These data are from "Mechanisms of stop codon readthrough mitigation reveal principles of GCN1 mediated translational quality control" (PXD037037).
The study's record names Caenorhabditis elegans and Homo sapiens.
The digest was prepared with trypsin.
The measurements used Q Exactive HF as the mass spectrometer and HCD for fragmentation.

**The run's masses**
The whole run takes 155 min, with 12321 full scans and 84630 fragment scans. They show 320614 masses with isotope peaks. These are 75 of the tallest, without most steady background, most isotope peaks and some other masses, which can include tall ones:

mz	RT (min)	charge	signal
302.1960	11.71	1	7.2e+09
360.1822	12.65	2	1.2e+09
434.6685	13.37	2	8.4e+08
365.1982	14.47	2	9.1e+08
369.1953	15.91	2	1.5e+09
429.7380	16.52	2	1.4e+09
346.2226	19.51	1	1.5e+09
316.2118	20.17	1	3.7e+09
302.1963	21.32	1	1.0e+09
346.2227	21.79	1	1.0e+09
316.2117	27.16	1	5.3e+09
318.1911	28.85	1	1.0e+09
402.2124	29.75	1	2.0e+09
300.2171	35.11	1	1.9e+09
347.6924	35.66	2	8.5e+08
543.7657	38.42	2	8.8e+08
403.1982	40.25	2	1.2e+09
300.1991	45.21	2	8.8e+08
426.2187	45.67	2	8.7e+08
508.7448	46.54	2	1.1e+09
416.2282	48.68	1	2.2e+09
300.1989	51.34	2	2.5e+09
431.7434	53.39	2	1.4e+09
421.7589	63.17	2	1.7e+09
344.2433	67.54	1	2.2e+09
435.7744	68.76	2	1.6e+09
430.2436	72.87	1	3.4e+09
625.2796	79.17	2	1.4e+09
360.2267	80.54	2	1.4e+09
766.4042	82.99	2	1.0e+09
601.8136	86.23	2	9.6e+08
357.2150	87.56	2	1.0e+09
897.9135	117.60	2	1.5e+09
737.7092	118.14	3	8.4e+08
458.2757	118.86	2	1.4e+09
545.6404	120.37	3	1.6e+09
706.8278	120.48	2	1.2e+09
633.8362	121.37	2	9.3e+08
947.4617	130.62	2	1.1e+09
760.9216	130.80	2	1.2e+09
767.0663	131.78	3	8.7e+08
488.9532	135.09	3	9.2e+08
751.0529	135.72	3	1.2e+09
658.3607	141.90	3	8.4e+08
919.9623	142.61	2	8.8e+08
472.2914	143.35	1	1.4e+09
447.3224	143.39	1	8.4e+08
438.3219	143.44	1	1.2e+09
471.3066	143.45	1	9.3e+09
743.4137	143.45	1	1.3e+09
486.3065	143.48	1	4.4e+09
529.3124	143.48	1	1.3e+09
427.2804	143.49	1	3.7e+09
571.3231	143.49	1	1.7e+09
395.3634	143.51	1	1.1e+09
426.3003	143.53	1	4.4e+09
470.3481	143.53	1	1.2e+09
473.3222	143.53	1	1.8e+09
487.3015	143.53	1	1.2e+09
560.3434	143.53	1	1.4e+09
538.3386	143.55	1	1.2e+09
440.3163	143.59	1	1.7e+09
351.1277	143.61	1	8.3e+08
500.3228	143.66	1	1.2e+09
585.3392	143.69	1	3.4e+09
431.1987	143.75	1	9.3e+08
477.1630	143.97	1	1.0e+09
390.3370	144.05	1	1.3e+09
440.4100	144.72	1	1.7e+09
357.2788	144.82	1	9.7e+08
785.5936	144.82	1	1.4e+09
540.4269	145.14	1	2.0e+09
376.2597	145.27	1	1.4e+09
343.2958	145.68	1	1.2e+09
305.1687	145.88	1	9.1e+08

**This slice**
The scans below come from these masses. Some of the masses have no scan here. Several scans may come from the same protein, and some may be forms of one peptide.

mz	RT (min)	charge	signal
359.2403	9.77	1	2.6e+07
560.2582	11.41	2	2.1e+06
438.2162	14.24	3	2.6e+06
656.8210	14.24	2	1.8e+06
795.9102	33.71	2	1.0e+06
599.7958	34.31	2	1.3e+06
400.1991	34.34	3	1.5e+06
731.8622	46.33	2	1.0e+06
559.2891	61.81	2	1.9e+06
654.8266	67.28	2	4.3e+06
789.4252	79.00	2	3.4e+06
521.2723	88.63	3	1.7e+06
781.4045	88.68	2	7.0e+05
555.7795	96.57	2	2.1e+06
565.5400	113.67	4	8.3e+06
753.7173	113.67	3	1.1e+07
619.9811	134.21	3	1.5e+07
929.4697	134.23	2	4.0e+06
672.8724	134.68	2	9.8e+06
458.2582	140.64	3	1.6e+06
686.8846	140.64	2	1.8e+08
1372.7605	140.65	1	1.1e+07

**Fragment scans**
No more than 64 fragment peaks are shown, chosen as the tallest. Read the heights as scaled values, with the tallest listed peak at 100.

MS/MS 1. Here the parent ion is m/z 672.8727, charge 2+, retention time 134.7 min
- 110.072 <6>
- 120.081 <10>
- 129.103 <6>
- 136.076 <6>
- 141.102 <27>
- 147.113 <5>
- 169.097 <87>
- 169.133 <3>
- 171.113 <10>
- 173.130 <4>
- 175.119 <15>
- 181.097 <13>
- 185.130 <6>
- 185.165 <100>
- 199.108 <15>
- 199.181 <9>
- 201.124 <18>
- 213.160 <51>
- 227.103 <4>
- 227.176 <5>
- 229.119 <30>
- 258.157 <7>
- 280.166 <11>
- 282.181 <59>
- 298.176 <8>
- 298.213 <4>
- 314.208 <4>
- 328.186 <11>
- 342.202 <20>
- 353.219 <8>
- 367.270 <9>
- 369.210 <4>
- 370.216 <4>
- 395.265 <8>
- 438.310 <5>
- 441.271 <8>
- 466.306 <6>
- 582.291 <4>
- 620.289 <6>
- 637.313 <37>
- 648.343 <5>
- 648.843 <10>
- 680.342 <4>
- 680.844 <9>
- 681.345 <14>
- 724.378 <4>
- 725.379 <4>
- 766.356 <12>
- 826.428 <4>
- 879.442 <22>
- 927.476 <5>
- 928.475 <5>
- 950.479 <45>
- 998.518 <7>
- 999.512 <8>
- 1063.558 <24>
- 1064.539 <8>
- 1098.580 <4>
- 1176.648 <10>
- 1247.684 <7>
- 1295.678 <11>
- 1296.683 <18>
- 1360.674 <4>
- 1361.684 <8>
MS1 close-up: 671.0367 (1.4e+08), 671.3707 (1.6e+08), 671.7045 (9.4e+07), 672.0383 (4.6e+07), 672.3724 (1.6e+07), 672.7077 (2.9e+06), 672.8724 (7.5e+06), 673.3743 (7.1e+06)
Putative peptide: PALIALEPMYAR, very high
From: Mitotic chromosome and X-chromosome-associated protein mix-1 (mix-1, Q09591)
Identified fragments: Imm-Y (136.076); a2 (141.102); b2 (169.097); y1 (175.119); int(AL) (185.130); int(EP-CO) (199.108); int(LI-CO) (199.181); int(EP) (227.103); int(LI) (227.176); b3 (282.181); int(ALI) (298.213); a4 (367.270); b4 (395.265); a5 (438.310); b5 (466.306); y5-NH3 (620.289); y5 (637.313); y6 (766.356); y7 (879.442); y8 (950.479); y9 (1063.558); y10 (1176.648); y11 (1247.684)

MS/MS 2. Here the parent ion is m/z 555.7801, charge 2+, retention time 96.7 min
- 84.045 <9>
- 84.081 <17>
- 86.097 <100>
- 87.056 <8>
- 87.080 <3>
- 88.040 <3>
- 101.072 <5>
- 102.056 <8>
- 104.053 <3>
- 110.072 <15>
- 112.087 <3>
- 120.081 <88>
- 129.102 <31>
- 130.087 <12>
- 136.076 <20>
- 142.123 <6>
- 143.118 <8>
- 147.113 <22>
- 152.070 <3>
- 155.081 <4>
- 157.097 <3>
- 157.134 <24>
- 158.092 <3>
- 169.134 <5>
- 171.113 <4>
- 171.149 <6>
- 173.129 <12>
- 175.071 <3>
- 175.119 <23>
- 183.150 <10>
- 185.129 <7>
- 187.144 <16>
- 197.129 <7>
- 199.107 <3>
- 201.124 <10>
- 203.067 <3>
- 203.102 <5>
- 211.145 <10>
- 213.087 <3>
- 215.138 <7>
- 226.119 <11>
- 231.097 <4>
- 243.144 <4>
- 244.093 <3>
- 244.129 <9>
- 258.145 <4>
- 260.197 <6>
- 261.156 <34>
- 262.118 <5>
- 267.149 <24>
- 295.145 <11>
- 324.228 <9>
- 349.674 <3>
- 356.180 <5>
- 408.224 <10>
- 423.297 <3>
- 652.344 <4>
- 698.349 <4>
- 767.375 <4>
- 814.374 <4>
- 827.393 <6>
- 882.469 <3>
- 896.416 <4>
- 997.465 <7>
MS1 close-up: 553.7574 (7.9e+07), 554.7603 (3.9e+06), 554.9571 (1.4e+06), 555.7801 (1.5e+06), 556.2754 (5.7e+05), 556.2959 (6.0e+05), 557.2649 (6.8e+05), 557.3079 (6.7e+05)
Putative peptide: ITEDFNMLK, very high
From: Mitotic chromosome and X-chromosome-associated protein mix-1 (mix-1, Q09591)
Identified fragments: Imm-E-H2O (84.045); Imm-K-NH3 (84.081); Imm-L/I (86.097); Imm-N (87.056); Imm-D (88.040); Imm-E (102.056); Imm-M (104.053); Imm-F (120.081); y1-H2O (129.102); y1-NH3 (130.087); y1 (147.113); a2 (187.144); b2-H2O (197.129); b2 (215.138); y2 (260.197); y5 (652.344); y6 (767.375); y7 (896.416); y8 (997.465)

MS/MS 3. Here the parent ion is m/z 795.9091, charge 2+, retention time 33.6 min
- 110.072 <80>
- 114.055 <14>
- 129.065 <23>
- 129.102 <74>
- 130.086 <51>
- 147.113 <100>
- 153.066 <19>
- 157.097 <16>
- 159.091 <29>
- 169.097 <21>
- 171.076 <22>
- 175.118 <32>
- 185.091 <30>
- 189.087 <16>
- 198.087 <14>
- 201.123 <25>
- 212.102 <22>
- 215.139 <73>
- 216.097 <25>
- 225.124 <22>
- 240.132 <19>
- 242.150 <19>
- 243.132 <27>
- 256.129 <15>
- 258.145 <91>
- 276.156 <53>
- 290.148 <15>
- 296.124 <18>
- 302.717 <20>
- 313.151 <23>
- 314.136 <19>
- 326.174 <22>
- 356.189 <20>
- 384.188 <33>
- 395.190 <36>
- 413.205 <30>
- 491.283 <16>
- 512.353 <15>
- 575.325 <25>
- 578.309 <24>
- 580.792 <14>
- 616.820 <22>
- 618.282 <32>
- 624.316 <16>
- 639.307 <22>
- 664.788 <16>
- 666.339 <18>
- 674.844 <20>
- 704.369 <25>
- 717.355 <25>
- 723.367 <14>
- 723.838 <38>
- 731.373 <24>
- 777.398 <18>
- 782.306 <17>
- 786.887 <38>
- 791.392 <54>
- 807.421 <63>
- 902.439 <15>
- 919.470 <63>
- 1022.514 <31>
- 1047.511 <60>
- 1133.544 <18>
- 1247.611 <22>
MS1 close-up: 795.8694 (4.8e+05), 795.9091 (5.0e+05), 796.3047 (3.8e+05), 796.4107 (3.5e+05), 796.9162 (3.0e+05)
Putative peptide: ELTSLQQSEASNRK, very high
From: Mitotic chromosome and X-chromosome-associated protein mix-1 (mix-1, Q09591)
Identified fragments: y1-H2O (129.102); y1-NH3 (130.086); y1 (147.113); a2 (215.139); b2-H2O (225.124); b2 (243.132); b3-H2O (326.174); b4-H2O (413.205); y5 (575.325); y10²⁺ (580.792); y11²⁺ (624.316); y12-NH3²⁺ (666.339); y12²⁺ (674.844); y6 (704.369); y13²⁺ (731.373); precursor-H2O²⁺ (786.887); y7 (791.392); y8-NH3 (902.439); y8 (919.470); y9 (1047.511); y11 (1247.611)

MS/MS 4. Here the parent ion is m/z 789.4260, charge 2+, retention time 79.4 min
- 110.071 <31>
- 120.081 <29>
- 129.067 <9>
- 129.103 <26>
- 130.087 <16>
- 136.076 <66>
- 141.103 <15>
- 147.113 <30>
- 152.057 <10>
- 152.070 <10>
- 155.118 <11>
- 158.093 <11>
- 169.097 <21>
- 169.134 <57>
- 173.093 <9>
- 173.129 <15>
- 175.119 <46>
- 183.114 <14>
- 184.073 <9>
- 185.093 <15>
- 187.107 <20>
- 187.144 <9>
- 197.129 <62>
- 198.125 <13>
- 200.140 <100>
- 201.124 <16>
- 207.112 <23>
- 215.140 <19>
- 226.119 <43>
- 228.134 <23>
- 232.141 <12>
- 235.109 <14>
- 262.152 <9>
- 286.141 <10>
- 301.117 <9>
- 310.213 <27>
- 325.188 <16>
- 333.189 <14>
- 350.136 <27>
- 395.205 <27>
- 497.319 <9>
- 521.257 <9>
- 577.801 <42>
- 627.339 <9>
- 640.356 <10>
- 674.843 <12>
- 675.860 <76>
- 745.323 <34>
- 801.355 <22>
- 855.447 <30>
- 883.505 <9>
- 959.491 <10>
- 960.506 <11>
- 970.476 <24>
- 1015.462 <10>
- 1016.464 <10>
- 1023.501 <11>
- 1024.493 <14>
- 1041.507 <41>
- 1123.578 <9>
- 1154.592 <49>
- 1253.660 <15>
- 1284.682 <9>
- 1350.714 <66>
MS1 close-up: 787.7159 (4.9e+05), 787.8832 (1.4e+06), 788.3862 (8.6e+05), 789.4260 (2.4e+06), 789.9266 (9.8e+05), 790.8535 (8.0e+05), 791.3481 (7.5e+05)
Putative peptide: NIPVLADTNHQISR, very high
From: Peroxiredoxin prdx-2 (prdx-2, A0A0K3AUJ9)
Identified fragments: Imm-H (110.071); y1-NH3 (158.093); int(PV-CO) (169.134); int(IS-CO) (173.129); y1 (175.119); int(IS-H2O) (183.114); int(PV) (197.129); a2 (200.140); int(IS) (201.124); b2 (228.134); y2 (262.152); int(IPV) (310.213); b3 (325.188); y9²⁺ (521.257); y10²⁺ (577.801); y11²⁺ (627.339); y5 (640.356); y12²⁺ (675.860); y7 (855.447); y8 (970.476); y9-H2O (1023.501); y9-NH3 (1024.493); y9 (1041.507); y10 (1154.592); y11 (1253.660); y12 (1350.714)

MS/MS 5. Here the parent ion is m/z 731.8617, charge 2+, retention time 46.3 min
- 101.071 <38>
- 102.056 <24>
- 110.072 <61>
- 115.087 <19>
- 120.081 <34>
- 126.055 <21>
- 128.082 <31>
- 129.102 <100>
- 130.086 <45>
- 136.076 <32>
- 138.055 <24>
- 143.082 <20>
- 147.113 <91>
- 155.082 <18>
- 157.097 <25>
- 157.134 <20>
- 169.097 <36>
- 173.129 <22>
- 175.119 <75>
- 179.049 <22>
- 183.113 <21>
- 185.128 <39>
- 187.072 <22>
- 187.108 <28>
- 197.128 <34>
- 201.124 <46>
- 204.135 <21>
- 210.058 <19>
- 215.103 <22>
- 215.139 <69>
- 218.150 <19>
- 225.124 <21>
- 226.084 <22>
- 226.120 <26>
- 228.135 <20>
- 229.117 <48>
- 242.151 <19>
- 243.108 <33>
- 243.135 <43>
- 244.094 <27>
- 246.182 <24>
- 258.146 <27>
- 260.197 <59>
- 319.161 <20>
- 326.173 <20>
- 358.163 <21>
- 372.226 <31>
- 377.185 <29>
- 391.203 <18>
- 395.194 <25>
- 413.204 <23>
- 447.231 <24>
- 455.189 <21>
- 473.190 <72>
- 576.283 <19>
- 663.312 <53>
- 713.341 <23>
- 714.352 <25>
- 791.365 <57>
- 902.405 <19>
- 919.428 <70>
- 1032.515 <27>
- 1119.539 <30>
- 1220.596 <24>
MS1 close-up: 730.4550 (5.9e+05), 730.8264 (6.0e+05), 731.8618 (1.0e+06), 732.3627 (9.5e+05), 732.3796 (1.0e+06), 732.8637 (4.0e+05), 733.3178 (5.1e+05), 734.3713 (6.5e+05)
Relative to scan 3, this peptide measures about 128.09 Da lighter. The peaks in common include scan 3's b2. Moved by the same mass: scan 3's y5 to 447.231 (y4 here), y6 to 576.283 (y5 here), y7 to 663.312 (y6 here), y8 to 791.365 (y7 here), y9 to 919.428 (y8 here).
Putative peptide: ELTSLQQSEASNR, very high
From: Mitotic chromosome and X-chromosome-associated protein mix-1 (mix-1, Q09591)
Identified fragments: Imm-Q (101.071); a1 (102.056); y1 (175.119); a2 (215.139); b2-H2O (225.124); b2 (243.135); b3-H2O (326.173); b4-H2O (413.204); y4 (447.231); y5 (576.283); y6 (663.312); y7 (791.365); y8-NH3 (902.405); y8 (919.428); y9 (1032.515); y10 (1119.539); y11 (1220.596)

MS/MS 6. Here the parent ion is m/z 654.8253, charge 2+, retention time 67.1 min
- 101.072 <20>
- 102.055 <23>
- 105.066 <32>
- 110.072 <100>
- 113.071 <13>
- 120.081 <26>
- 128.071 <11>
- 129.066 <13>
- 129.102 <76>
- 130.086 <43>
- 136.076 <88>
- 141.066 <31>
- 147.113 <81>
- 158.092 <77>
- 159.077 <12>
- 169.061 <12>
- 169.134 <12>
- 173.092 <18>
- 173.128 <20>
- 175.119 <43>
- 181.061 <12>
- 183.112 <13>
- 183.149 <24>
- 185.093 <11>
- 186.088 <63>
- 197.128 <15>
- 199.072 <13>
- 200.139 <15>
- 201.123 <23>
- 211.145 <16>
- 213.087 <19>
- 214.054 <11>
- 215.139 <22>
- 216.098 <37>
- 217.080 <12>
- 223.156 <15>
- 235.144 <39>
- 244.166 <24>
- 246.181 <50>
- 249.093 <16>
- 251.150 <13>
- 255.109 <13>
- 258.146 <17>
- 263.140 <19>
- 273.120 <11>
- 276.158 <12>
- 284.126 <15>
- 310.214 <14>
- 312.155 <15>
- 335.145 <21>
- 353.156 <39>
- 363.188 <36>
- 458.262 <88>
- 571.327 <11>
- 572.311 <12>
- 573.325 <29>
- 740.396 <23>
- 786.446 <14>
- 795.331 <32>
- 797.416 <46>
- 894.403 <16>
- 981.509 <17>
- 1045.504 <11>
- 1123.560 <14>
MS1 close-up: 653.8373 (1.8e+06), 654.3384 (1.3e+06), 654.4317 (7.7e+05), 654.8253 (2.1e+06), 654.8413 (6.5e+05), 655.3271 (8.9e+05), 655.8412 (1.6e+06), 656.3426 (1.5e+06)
Putative peptide: NASSYNTLPDVK, very high
From: Mitotic chromosome and X-chromosome-associated protein mix-1 (mix-1, Q09591)
Identified fragments: y1-H2O (129.102); y1-NH3 (130.086); Imm-Y (136.076); y1 (147.113); a2 (158.092); b2-NH3 (169.061); b2 (186.088); y2 (246.181); b3-H2O (255.109); b3 (273.120); int(PDV) (312.155); y4 (458.262); y10 (1123.560)

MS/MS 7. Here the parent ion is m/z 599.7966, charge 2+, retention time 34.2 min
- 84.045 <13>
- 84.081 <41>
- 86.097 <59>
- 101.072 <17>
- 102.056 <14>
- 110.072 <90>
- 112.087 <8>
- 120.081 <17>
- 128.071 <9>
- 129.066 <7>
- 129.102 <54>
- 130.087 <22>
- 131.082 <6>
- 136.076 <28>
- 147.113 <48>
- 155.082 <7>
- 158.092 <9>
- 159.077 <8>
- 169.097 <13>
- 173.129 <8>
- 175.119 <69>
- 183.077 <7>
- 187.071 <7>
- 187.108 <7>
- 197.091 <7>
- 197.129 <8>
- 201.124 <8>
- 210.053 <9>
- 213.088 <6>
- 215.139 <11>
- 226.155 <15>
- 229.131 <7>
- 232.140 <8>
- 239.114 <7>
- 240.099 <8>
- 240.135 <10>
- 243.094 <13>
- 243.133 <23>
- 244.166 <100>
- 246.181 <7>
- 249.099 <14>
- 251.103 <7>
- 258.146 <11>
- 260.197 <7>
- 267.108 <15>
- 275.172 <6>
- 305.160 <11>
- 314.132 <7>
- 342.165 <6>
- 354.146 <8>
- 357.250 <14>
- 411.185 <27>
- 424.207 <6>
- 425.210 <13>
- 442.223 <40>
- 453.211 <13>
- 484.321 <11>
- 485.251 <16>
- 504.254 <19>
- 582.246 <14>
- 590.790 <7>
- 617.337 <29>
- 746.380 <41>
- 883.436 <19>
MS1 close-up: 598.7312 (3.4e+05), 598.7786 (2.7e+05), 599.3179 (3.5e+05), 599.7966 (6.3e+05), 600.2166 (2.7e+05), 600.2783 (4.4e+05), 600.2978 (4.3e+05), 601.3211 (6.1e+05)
Putative peptide: DSLHELSGGQR, very high
From: Mitotic chromosome and X-chromosome-associated protein mix-1 (mix-1, Q09591)
Identified fragments: Imm-E-H2O (84.045); Imm-L/I (86.097); Imm-Q (101.072); Imm-E (102.056); Imm-H (110.072); Imm-R-NH3 (112.087); y1-NH3 (158.092); y1 (175.119); int(LSG-H2O) (240.135); int(LSG) (258.146); y8²⁺ (442.223); b4 (453.211); y5 (504.254); b5 (582.246); precursor-H2O²⁺ (590.790); y6 (617.337); y7 (746.380); y8 (883.436)

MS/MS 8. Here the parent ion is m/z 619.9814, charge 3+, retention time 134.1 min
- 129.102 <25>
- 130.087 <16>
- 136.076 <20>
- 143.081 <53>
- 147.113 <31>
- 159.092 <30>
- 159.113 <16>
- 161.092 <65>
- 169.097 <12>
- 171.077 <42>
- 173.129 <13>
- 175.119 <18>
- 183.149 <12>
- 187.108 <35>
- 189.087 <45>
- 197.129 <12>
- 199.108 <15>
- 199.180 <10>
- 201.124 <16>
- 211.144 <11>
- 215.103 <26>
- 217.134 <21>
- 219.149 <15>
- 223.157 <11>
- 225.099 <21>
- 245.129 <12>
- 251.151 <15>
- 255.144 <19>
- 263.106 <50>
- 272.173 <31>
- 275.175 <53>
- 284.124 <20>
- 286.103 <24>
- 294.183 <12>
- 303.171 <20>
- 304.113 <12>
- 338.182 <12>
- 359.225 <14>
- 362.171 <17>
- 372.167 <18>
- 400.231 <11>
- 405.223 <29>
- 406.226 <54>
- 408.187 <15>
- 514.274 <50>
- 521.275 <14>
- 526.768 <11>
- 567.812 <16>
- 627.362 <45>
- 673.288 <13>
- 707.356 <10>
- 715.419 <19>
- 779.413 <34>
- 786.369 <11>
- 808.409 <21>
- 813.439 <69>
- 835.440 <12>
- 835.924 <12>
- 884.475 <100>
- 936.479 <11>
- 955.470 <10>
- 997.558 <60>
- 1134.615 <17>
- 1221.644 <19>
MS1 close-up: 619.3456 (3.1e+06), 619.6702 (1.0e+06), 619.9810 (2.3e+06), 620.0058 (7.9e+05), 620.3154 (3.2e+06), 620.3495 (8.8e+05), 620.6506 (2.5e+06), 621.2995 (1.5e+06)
Putative peptide: STDSVFSHLAWINQPR, very high
From: Peroxiredoxin prdx-2 (prdx-2, A0A0K3AUJ9)
Identified fragments: Imm-W (159.092); int(SV-CO) (159.113); a2 (161.092); int(SV-H2O) (169.097); b2-H2O (171.077); y1 (175.119); int(SV) (187.108); b2 (189.087); int(HL-CO) (223.157); int(SH) (225.099); int(HL) (251.151); y2-NH3 (255.144); y2 (272.173); b3-H2O (286.103); b3 (304.113); int(SHL) (338.182); int(FSH) (372.167); y3 (400.231); y4 (514.274); y9²⁺ (567.812); y5 (627.362); y6 (813.439); y7 (884.475); y8 (997.558); y9 (1134.615); y10 (1221.644)

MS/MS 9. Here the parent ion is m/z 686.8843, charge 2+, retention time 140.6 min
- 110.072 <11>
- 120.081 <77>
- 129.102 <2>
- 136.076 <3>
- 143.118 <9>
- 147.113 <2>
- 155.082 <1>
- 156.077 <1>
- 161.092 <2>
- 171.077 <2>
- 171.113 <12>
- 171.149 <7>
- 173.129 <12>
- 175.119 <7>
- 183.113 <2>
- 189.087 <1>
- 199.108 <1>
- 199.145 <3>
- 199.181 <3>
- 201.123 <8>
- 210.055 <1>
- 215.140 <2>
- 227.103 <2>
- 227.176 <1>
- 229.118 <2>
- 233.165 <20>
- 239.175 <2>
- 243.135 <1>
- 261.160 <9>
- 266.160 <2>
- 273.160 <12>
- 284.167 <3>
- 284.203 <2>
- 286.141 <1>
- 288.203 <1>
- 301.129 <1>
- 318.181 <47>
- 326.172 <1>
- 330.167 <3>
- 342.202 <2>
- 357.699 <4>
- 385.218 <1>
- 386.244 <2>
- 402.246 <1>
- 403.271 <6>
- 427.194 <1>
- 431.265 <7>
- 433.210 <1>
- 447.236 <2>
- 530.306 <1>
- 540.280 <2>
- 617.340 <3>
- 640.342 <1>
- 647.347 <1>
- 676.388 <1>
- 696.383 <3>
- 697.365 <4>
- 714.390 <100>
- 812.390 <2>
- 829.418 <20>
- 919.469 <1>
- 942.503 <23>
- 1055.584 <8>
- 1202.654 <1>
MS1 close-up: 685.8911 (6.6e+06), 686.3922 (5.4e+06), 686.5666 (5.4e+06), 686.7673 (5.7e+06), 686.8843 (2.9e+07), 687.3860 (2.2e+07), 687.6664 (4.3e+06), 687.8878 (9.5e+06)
Putative peptide: GLFIIDPSQNLR, very high
From: Peroxiredoxin prdx-2 (prdx-2, A0A0K3AUJ9)
Identified fragments: Imm-F (120.081); a2 (143.118); b2 (171.113); y1 (175.119); int(II-CO) (199.181); int(ID-CO) (201.123); int(II) (227.176); int(ID) (229.118); int(LF-CO) (233.165); int(LF) (261.160); y2 (288.203); b3 (318.181); int(IDP) (326.172); int(IID) (342.202); y6²⁺ (357.699); y3-NH3 (385.218); y3 (402.246); a4 (403.271); int(PSQN) (427.194); b4 (431.265); y4 (530.306); int(PSQNL) (540.280); y5 (617.340); y6-H2O (696.383); y6-NH3 (697.365); y6 (714.390); y7-NH3 (812.390); y7 (829.418); y8 (942.503); y9 (1055.584); y10 (1202.654)

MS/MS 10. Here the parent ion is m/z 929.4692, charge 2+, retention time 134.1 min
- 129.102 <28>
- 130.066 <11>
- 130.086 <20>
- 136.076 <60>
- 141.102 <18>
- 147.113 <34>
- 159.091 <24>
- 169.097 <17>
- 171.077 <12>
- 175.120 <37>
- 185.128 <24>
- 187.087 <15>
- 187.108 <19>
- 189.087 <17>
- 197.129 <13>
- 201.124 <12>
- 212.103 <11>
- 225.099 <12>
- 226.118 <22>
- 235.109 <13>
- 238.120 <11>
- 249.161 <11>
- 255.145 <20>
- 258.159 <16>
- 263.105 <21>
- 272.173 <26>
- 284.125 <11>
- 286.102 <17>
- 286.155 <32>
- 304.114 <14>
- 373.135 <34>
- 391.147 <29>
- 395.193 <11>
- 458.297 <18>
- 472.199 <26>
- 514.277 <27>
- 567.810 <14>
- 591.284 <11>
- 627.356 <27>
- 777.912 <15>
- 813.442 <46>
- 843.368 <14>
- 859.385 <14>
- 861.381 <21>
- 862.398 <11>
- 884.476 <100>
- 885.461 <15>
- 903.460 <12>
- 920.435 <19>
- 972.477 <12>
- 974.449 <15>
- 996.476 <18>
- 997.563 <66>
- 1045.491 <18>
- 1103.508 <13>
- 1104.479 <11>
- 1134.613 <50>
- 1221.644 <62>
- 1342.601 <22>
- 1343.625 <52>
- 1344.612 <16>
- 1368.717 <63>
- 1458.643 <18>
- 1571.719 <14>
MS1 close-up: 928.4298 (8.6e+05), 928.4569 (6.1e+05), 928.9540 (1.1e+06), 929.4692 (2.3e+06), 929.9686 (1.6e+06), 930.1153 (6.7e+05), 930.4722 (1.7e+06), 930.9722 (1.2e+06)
The same neutral mass as scan 8, at another charge and at about the same time. Recurring here: that scan's y4, y5, y6, y7, y8, y9, y9²⁺ and y10.
Putative peptide: STDSVFSHLAWINQPR, very high
From: Peroxiredoxin prdx-2 (prdx-2, A0A0K3AUJ9)
Identified fragments: Imm-W (159.091); int(SV-H2O) (169.097); b2-H2O (171.077); y1 (175.120); int(LA) (185.128); int(SV) (187.108); b2 (189.087); int(SH) (225.099); int(QP) (226.118); int(FS) (235.109); y2-NH3 (255.145); y2 (272.173); b3-H2O (286.102); b3 (304.114); b4-H2O (373.135); b4 (391.147); b5-H2O (472.199); y4 (514.277); y9²⁺ (567.810); y5 (627.356); y13²⁺ (777.912); y6 (813.442); b8-H2O (843.368); b8 (861.381); y7 (884.476); b9 (974.449); y8 (997.563); b10 (1045.491); y9 (1134.613); y10 (1221.644); y11 (1368.717)

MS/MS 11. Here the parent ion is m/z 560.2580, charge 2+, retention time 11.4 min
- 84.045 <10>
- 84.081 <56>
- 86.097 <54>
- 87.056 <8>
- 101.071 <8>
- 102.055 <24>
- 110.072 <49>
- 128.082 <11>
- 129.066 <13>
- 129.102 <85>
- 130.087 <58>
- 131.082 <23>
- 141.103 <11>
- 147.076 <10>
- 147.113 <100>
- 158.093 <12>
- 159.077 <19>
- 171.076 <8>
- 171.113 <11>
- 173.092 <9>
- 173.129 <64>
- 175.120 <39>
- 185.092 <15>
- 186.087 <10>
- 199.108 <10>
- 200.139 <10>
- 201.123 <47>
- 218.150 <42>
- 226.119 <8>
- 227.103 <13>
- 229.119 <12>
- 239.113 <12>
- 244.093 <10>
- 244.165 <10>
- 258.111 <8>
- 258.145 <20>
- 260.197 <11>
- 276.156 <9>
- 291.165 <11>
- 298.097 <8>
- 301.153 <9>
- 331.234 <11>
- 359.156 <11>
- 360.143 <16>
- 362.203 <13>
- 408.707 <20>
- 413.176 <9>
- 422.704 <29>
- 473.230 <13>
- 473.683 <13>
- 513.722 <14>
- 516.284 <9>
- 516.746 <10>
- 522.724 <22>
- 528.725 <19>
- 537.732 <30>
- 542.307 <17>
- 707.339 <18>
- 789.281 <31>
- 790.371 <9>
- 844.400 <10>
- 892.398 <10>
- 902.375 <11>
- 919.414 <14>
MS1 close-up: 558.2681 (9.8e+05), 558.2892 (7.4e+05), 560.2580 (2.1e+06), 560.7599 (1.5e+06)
Putative peptide: SSTHC(+57.02)TDIAK, very high
From: Probable 2-oxoadipate dehydrogenase complex component E1 homolog (ogdh-2, Q23629)
Identified fragments: Imm-K-NH3 (84.081); Imm-L/I (86.097); Imm-H (110.072); y1-H2O (129.102); y1-NH3 (130.087); a2 (147.076); y1 (147.113); y2-H2O (200.139); y2-NH3 (201.123); y2 (218.150); b3-H2O (258.111); y3 (331.234); b4 (413.176); y7²⁺ (422.704); y8²⁺ (473.230); y9²⁺ (516.746); y6 (707.339); b7 (789.281); y7 (844.400); b8 (902.375)

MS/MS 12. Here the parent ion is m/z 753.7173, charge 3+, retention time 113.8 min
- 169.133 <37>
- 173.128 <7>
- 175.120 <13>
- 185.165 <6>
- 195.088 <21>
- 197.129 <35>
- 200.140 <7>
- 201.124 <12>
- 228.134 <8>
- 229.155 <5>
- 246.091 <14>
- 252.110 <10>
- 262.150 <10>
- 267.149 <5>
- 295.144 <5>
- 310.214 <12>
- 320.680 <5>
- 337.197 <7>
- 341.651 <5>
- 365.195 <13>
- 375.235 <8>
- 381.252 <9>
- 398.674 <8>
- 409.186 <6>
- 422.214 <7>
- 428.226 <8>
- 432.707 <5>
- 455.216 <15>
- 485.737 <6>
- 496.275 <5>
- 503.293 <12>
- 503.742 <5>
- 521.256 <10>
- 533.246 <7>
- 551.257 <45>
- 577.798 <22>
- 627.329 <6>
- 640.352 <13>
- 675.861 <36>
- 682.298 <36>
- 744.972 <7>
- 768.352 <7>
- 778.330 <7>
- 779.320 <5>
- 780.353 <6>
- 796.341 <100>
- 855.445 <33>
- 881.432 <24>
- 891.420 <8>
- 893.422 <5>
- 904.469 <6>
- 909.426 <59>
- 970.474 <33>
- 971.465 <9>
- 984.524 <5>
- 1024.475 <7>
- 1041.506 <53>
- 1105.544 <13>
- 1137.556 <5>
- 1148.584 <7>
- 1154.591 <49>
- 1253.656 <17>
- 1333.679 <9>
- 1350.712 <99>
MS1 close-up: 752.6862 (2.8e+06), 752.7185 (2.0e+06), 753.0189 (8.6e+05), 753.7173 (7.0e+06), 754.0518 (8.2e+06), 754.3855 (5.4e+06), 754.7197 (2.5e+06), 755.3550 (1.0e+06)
Compared with scan 4, this peptide measures about 681.29 Da heavier. Shared peaks include scan 4's y9, y9²⁺, y10, y10²⁺, y11, y11²⁺, y12 and y12²⁺. Moved by the same mass: that scan's b2 to 909.426 (b9 here).
Putative peptide: HGGLGEMNIPVLADTNHQISR, very high
From: Peroxiredoxin prdx-2 (prdx-2, A0A0K3AUJ9)
Identified fragments: int(PV-CO) (169.133); int(IS-CO) (173.128); y1 (175.120); b2 (195.088); int(PV) (197.129); int(NI-CO) (200.140); int(IS) (201.124); int(NI) (228.134); int(MN) (246.091); b3 (252.110); y2 (262.150); int(IPV) (310.214); y5²⁺ (320.680); a4 (337.197); b7²⁺ (341.651); b4 (365.195); y3 (375.235); int(PVLA) (381.252); b8²⁺ (398.674); b5 (422.214); y7²⁺ (428.226); b9²⁺ (455.216); y8²⁺ (485.737); int(PVLAD) (496.275); y4 (503.293); b10²⁺ (503.742); y9²⁺ (521.256); b6-H2O (533.246); b6 (551.257); y10²⁺ (577.798); y11²⁺ (627.329); y5 (640.352); y12²⁺ (675.861); b7 (682.298); b8-H2O (778.330); b8-NH3 (779.320); b8 (796.341); y7 (855.445); a9 (881.432); b9-H2O (891.420); b9 (909.426); y8 (970.474); y9-NH3 (1024.475); y9 (1041.506); b11 (1105.544); y10-NH3 (1137.556); y10 (1154.591); y11 (1253.656); y12-NH3 (1333.679); y12 (1350.712)

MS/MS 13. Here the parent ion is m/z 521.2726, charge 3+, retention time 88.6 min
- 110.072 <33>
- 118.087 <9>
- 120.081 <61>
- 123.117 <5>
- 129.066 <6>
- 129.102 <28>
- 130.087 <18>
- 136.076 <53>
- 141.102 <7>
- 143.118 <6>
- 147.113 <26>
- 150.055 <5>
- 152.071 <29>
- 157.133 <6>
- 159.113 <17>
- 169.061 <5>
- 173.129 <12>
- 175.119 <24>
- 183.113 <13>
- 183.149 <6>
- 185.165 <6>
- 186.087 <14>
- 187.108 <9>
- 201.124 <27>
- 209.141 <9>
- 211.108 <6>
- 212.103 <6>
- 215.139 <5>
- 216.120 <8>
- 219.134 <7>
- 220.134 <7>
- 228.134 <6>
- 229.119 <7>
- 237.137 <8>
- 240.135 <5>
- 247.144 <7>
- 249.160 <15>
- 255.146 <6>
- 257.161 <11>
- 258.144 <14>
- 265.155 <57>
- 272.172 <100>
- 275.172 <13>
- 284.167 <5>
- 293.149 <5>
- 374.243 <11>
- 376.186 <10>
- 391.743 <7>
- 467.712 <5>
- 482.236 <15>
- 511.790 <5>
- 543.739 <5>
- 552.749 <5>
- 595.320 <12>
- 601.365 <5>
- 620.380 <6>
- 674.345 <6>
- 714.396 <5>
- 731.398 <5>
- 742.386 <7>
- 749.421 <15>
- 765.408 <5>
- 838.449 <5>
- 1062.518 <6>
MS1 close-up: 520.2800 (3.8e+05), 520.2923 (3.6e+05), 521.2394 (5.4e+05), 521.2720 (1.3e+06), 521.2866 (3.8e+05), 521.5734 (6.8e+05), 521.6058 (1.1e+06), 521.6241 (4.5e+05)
Putative peptide: EVDRIFQSSIDPR, high
From: Mitotic chromosome and X-chromosome-associated protein mix-1 (mix-1, Q09591)
Identified fragments: Imm-F (120.081); y1 (175.119); a2 (201.124); b2-H2O (211.108); b2 (229.119); y2-NH3 (255.146); y2 (272.172); b4-H2O (482.236); b5-H2O (595.320); y6 (674.345); b6-H2O (742.386); b9 (1062.518)

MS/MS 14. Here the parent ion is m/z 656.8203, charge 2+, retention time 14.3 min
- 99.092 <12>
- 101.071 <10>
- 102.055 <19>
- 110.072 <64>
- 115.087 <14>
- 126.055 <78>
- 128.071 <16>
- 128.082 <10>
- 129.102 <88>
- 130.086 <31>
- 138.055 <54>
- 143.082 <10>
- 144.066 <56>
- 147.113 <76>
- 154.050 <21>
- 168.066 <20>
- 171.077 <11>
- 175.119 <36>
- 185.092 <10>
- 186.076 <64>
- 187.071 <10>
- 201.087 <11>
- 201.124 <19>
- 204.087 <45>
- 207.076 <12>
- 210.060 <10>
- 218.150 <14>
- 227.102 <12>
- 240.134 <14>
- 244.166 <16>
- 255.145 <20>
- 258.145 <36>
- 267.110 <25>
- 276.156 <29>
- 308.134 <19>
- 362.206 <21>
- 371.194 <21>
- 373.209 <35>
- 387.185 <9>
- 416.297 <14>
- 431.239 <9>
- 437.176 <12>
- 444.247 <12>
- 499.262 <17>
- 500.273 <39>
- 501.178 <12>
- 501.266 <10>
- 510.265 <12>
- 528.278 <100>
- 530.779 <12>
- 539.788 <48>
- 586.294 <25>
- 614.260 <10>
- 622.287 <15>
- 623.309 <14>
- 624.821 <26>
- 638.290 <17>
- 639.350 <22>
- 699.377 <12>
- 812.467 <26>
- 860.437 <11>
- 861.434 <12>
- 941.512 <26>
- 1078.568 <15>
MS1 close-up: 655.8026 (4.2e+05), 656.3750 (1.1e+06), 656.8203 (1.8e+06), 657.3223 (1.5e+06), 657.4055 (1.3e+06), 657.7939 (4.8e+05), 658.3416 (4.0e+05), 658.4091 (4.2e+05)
Putative peptide: SM(+15.99)HELISHGGTK, very high
From: Mitotic chromosome and X-chromosome-associated protein mix-1 (mix-1, Q09591)
Identified fragments: Imm-E (102.055); Imm-H (110.072); y1-H2O (129.102); y1-NH3 (130.086); y1 (147.113); b2-CH4SO (171.077); a2 (207.076); b3-CH4SO (308.134); y4 (362.206); b4-CH4SO (437.176); y5 (499.262); b4 (501.178); y10-H2O²⁺ (530.779); y10²⁺ (539.788); y6 (586.294); b5 (614.260); precursor-CH4SO²⁺ (624.821); y7 (699.377); y8 (812.467); y9 (941.512); y10 (1078.568)

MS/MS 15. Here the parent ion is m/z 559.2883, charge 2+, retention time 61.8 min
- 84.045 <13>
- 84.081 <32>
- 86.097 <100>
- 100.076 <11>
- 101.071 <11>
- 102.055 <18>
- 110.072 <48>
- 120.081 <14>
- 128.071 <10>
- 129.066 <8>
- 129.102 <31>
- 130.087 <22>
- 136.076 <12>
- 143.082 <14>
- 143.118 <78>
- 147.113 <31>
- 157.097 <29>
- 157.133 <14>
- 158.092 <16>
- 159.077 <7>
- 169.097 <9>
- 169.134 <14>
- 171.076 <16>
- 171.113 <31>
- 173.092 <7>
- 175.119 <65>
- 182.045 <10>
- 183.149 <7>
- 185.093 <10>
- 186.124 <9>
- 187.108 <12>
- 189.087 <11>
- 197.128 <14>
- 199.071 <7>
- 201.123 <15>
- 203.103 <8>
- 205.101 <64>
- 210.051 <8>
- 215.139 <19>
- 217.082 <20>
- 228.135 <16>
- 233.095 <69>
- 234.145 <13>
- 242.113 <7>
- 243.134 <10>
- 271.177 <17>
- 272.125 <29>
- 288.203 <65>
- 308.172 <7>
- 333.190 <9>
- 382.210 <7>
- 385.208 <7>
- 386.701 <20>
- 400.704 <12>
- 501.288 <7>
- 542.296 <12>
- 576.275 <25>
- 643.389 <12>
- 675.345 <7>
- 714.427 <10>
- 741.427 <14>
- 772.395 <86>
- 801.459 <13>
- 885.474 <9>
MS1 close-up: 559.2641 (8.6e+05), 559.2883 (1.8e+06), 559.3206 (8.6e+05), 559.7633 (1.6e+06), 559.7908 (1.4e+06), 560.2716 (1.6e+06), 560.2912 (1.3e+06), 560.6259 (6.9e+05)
Putative peptide: TMIPVSENAR, very high
From: Mitotic chromosome and X-chromosome-associated protein mix-1 (mix-1, Q09591)
Identified fragments: Imm-E-H2O (84.045); Imm-L/I (86.097); Imm-E (102.055); y1-NH3 (158.092); y1 (175.119); a2 (205.101); b2 (233.095); y7²⁺ (386.701); b5 (542.296); y5 (576.275); y6 (675.345); y7 (772.395); y8 (885.474)

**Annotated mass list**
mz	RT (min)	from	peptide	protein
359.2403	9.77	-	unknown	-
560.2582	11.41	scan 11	SSTHC(+57.02)TDIAK	ogdh-2
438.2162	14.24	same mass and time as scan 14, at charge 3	SM(+15.99)HELISHGGTK	mix-1
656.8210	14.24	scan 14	SM(+15.99)HELISHGGTK	mix-1
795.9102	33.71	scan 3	ELTSLQQSEASNRK	mix-1
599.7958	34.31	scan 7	DSLHELSGGQR	mix-1
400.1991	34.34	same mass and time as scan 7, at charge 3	DSLHELSGGQR	mix-1
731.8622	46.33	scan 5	ELTSLQQSEASNR	mix-1
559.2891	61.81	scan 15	TMIPVSENAR	mix-1
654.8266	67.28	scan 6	NASSYNTLPDVK	mix-1
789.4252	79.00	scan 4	NIPVLADTNHQISR	prdx-2
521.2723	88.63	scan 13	EVDRIFQSSIDPR	mix-1
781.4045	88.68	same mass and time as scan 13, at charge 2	EVDRIFQSSIDPR	mix-1
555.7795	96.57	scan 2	ITEDFNMLK	mix-1
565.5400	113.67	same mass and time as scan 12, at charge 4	HGGLGEMNIPVLADTNHQISR	prdx-2
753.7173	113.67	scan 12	HGGLGEMNIPVLADTNHQISR	prdx-2
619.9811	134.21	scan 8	STDSVFSHLAWINQPR	prdx-2
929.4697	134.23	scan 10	STDSVFSHLAWINQPR	prdx-2
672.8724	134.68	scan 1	PALIALEPMYAR	mix-1
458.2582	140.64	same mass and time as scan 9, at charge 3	GLFIIDPSQNLR	prdx-2
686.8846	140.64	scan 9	GLFIIDPSQNLR	prdx-2
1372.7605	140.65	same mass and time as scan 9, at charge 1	GLFIIDPSQNLR	prdx-2

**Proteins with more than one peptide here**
- Scans 1, 2, 3, 5, 6, 7, 13, 14 and 15: 9 peptides of Mitotic chromosome and X-chromosome-associated protein mix-1 (mix-1, Q09591). These scans cover residues 61-72, 195-207, 581-602, 688-699, 931-944, 1023-1031 and 1095-1105 of its 1244 residues.
- Scans 4, 8, 9, 10 and 12: 4 peptides of Peroxiredoxin prdx-2 (prdx-2, A0A0K3AUJ9). These scans cover residues 80-95, 97-117 and 132-143 of its 201 residues.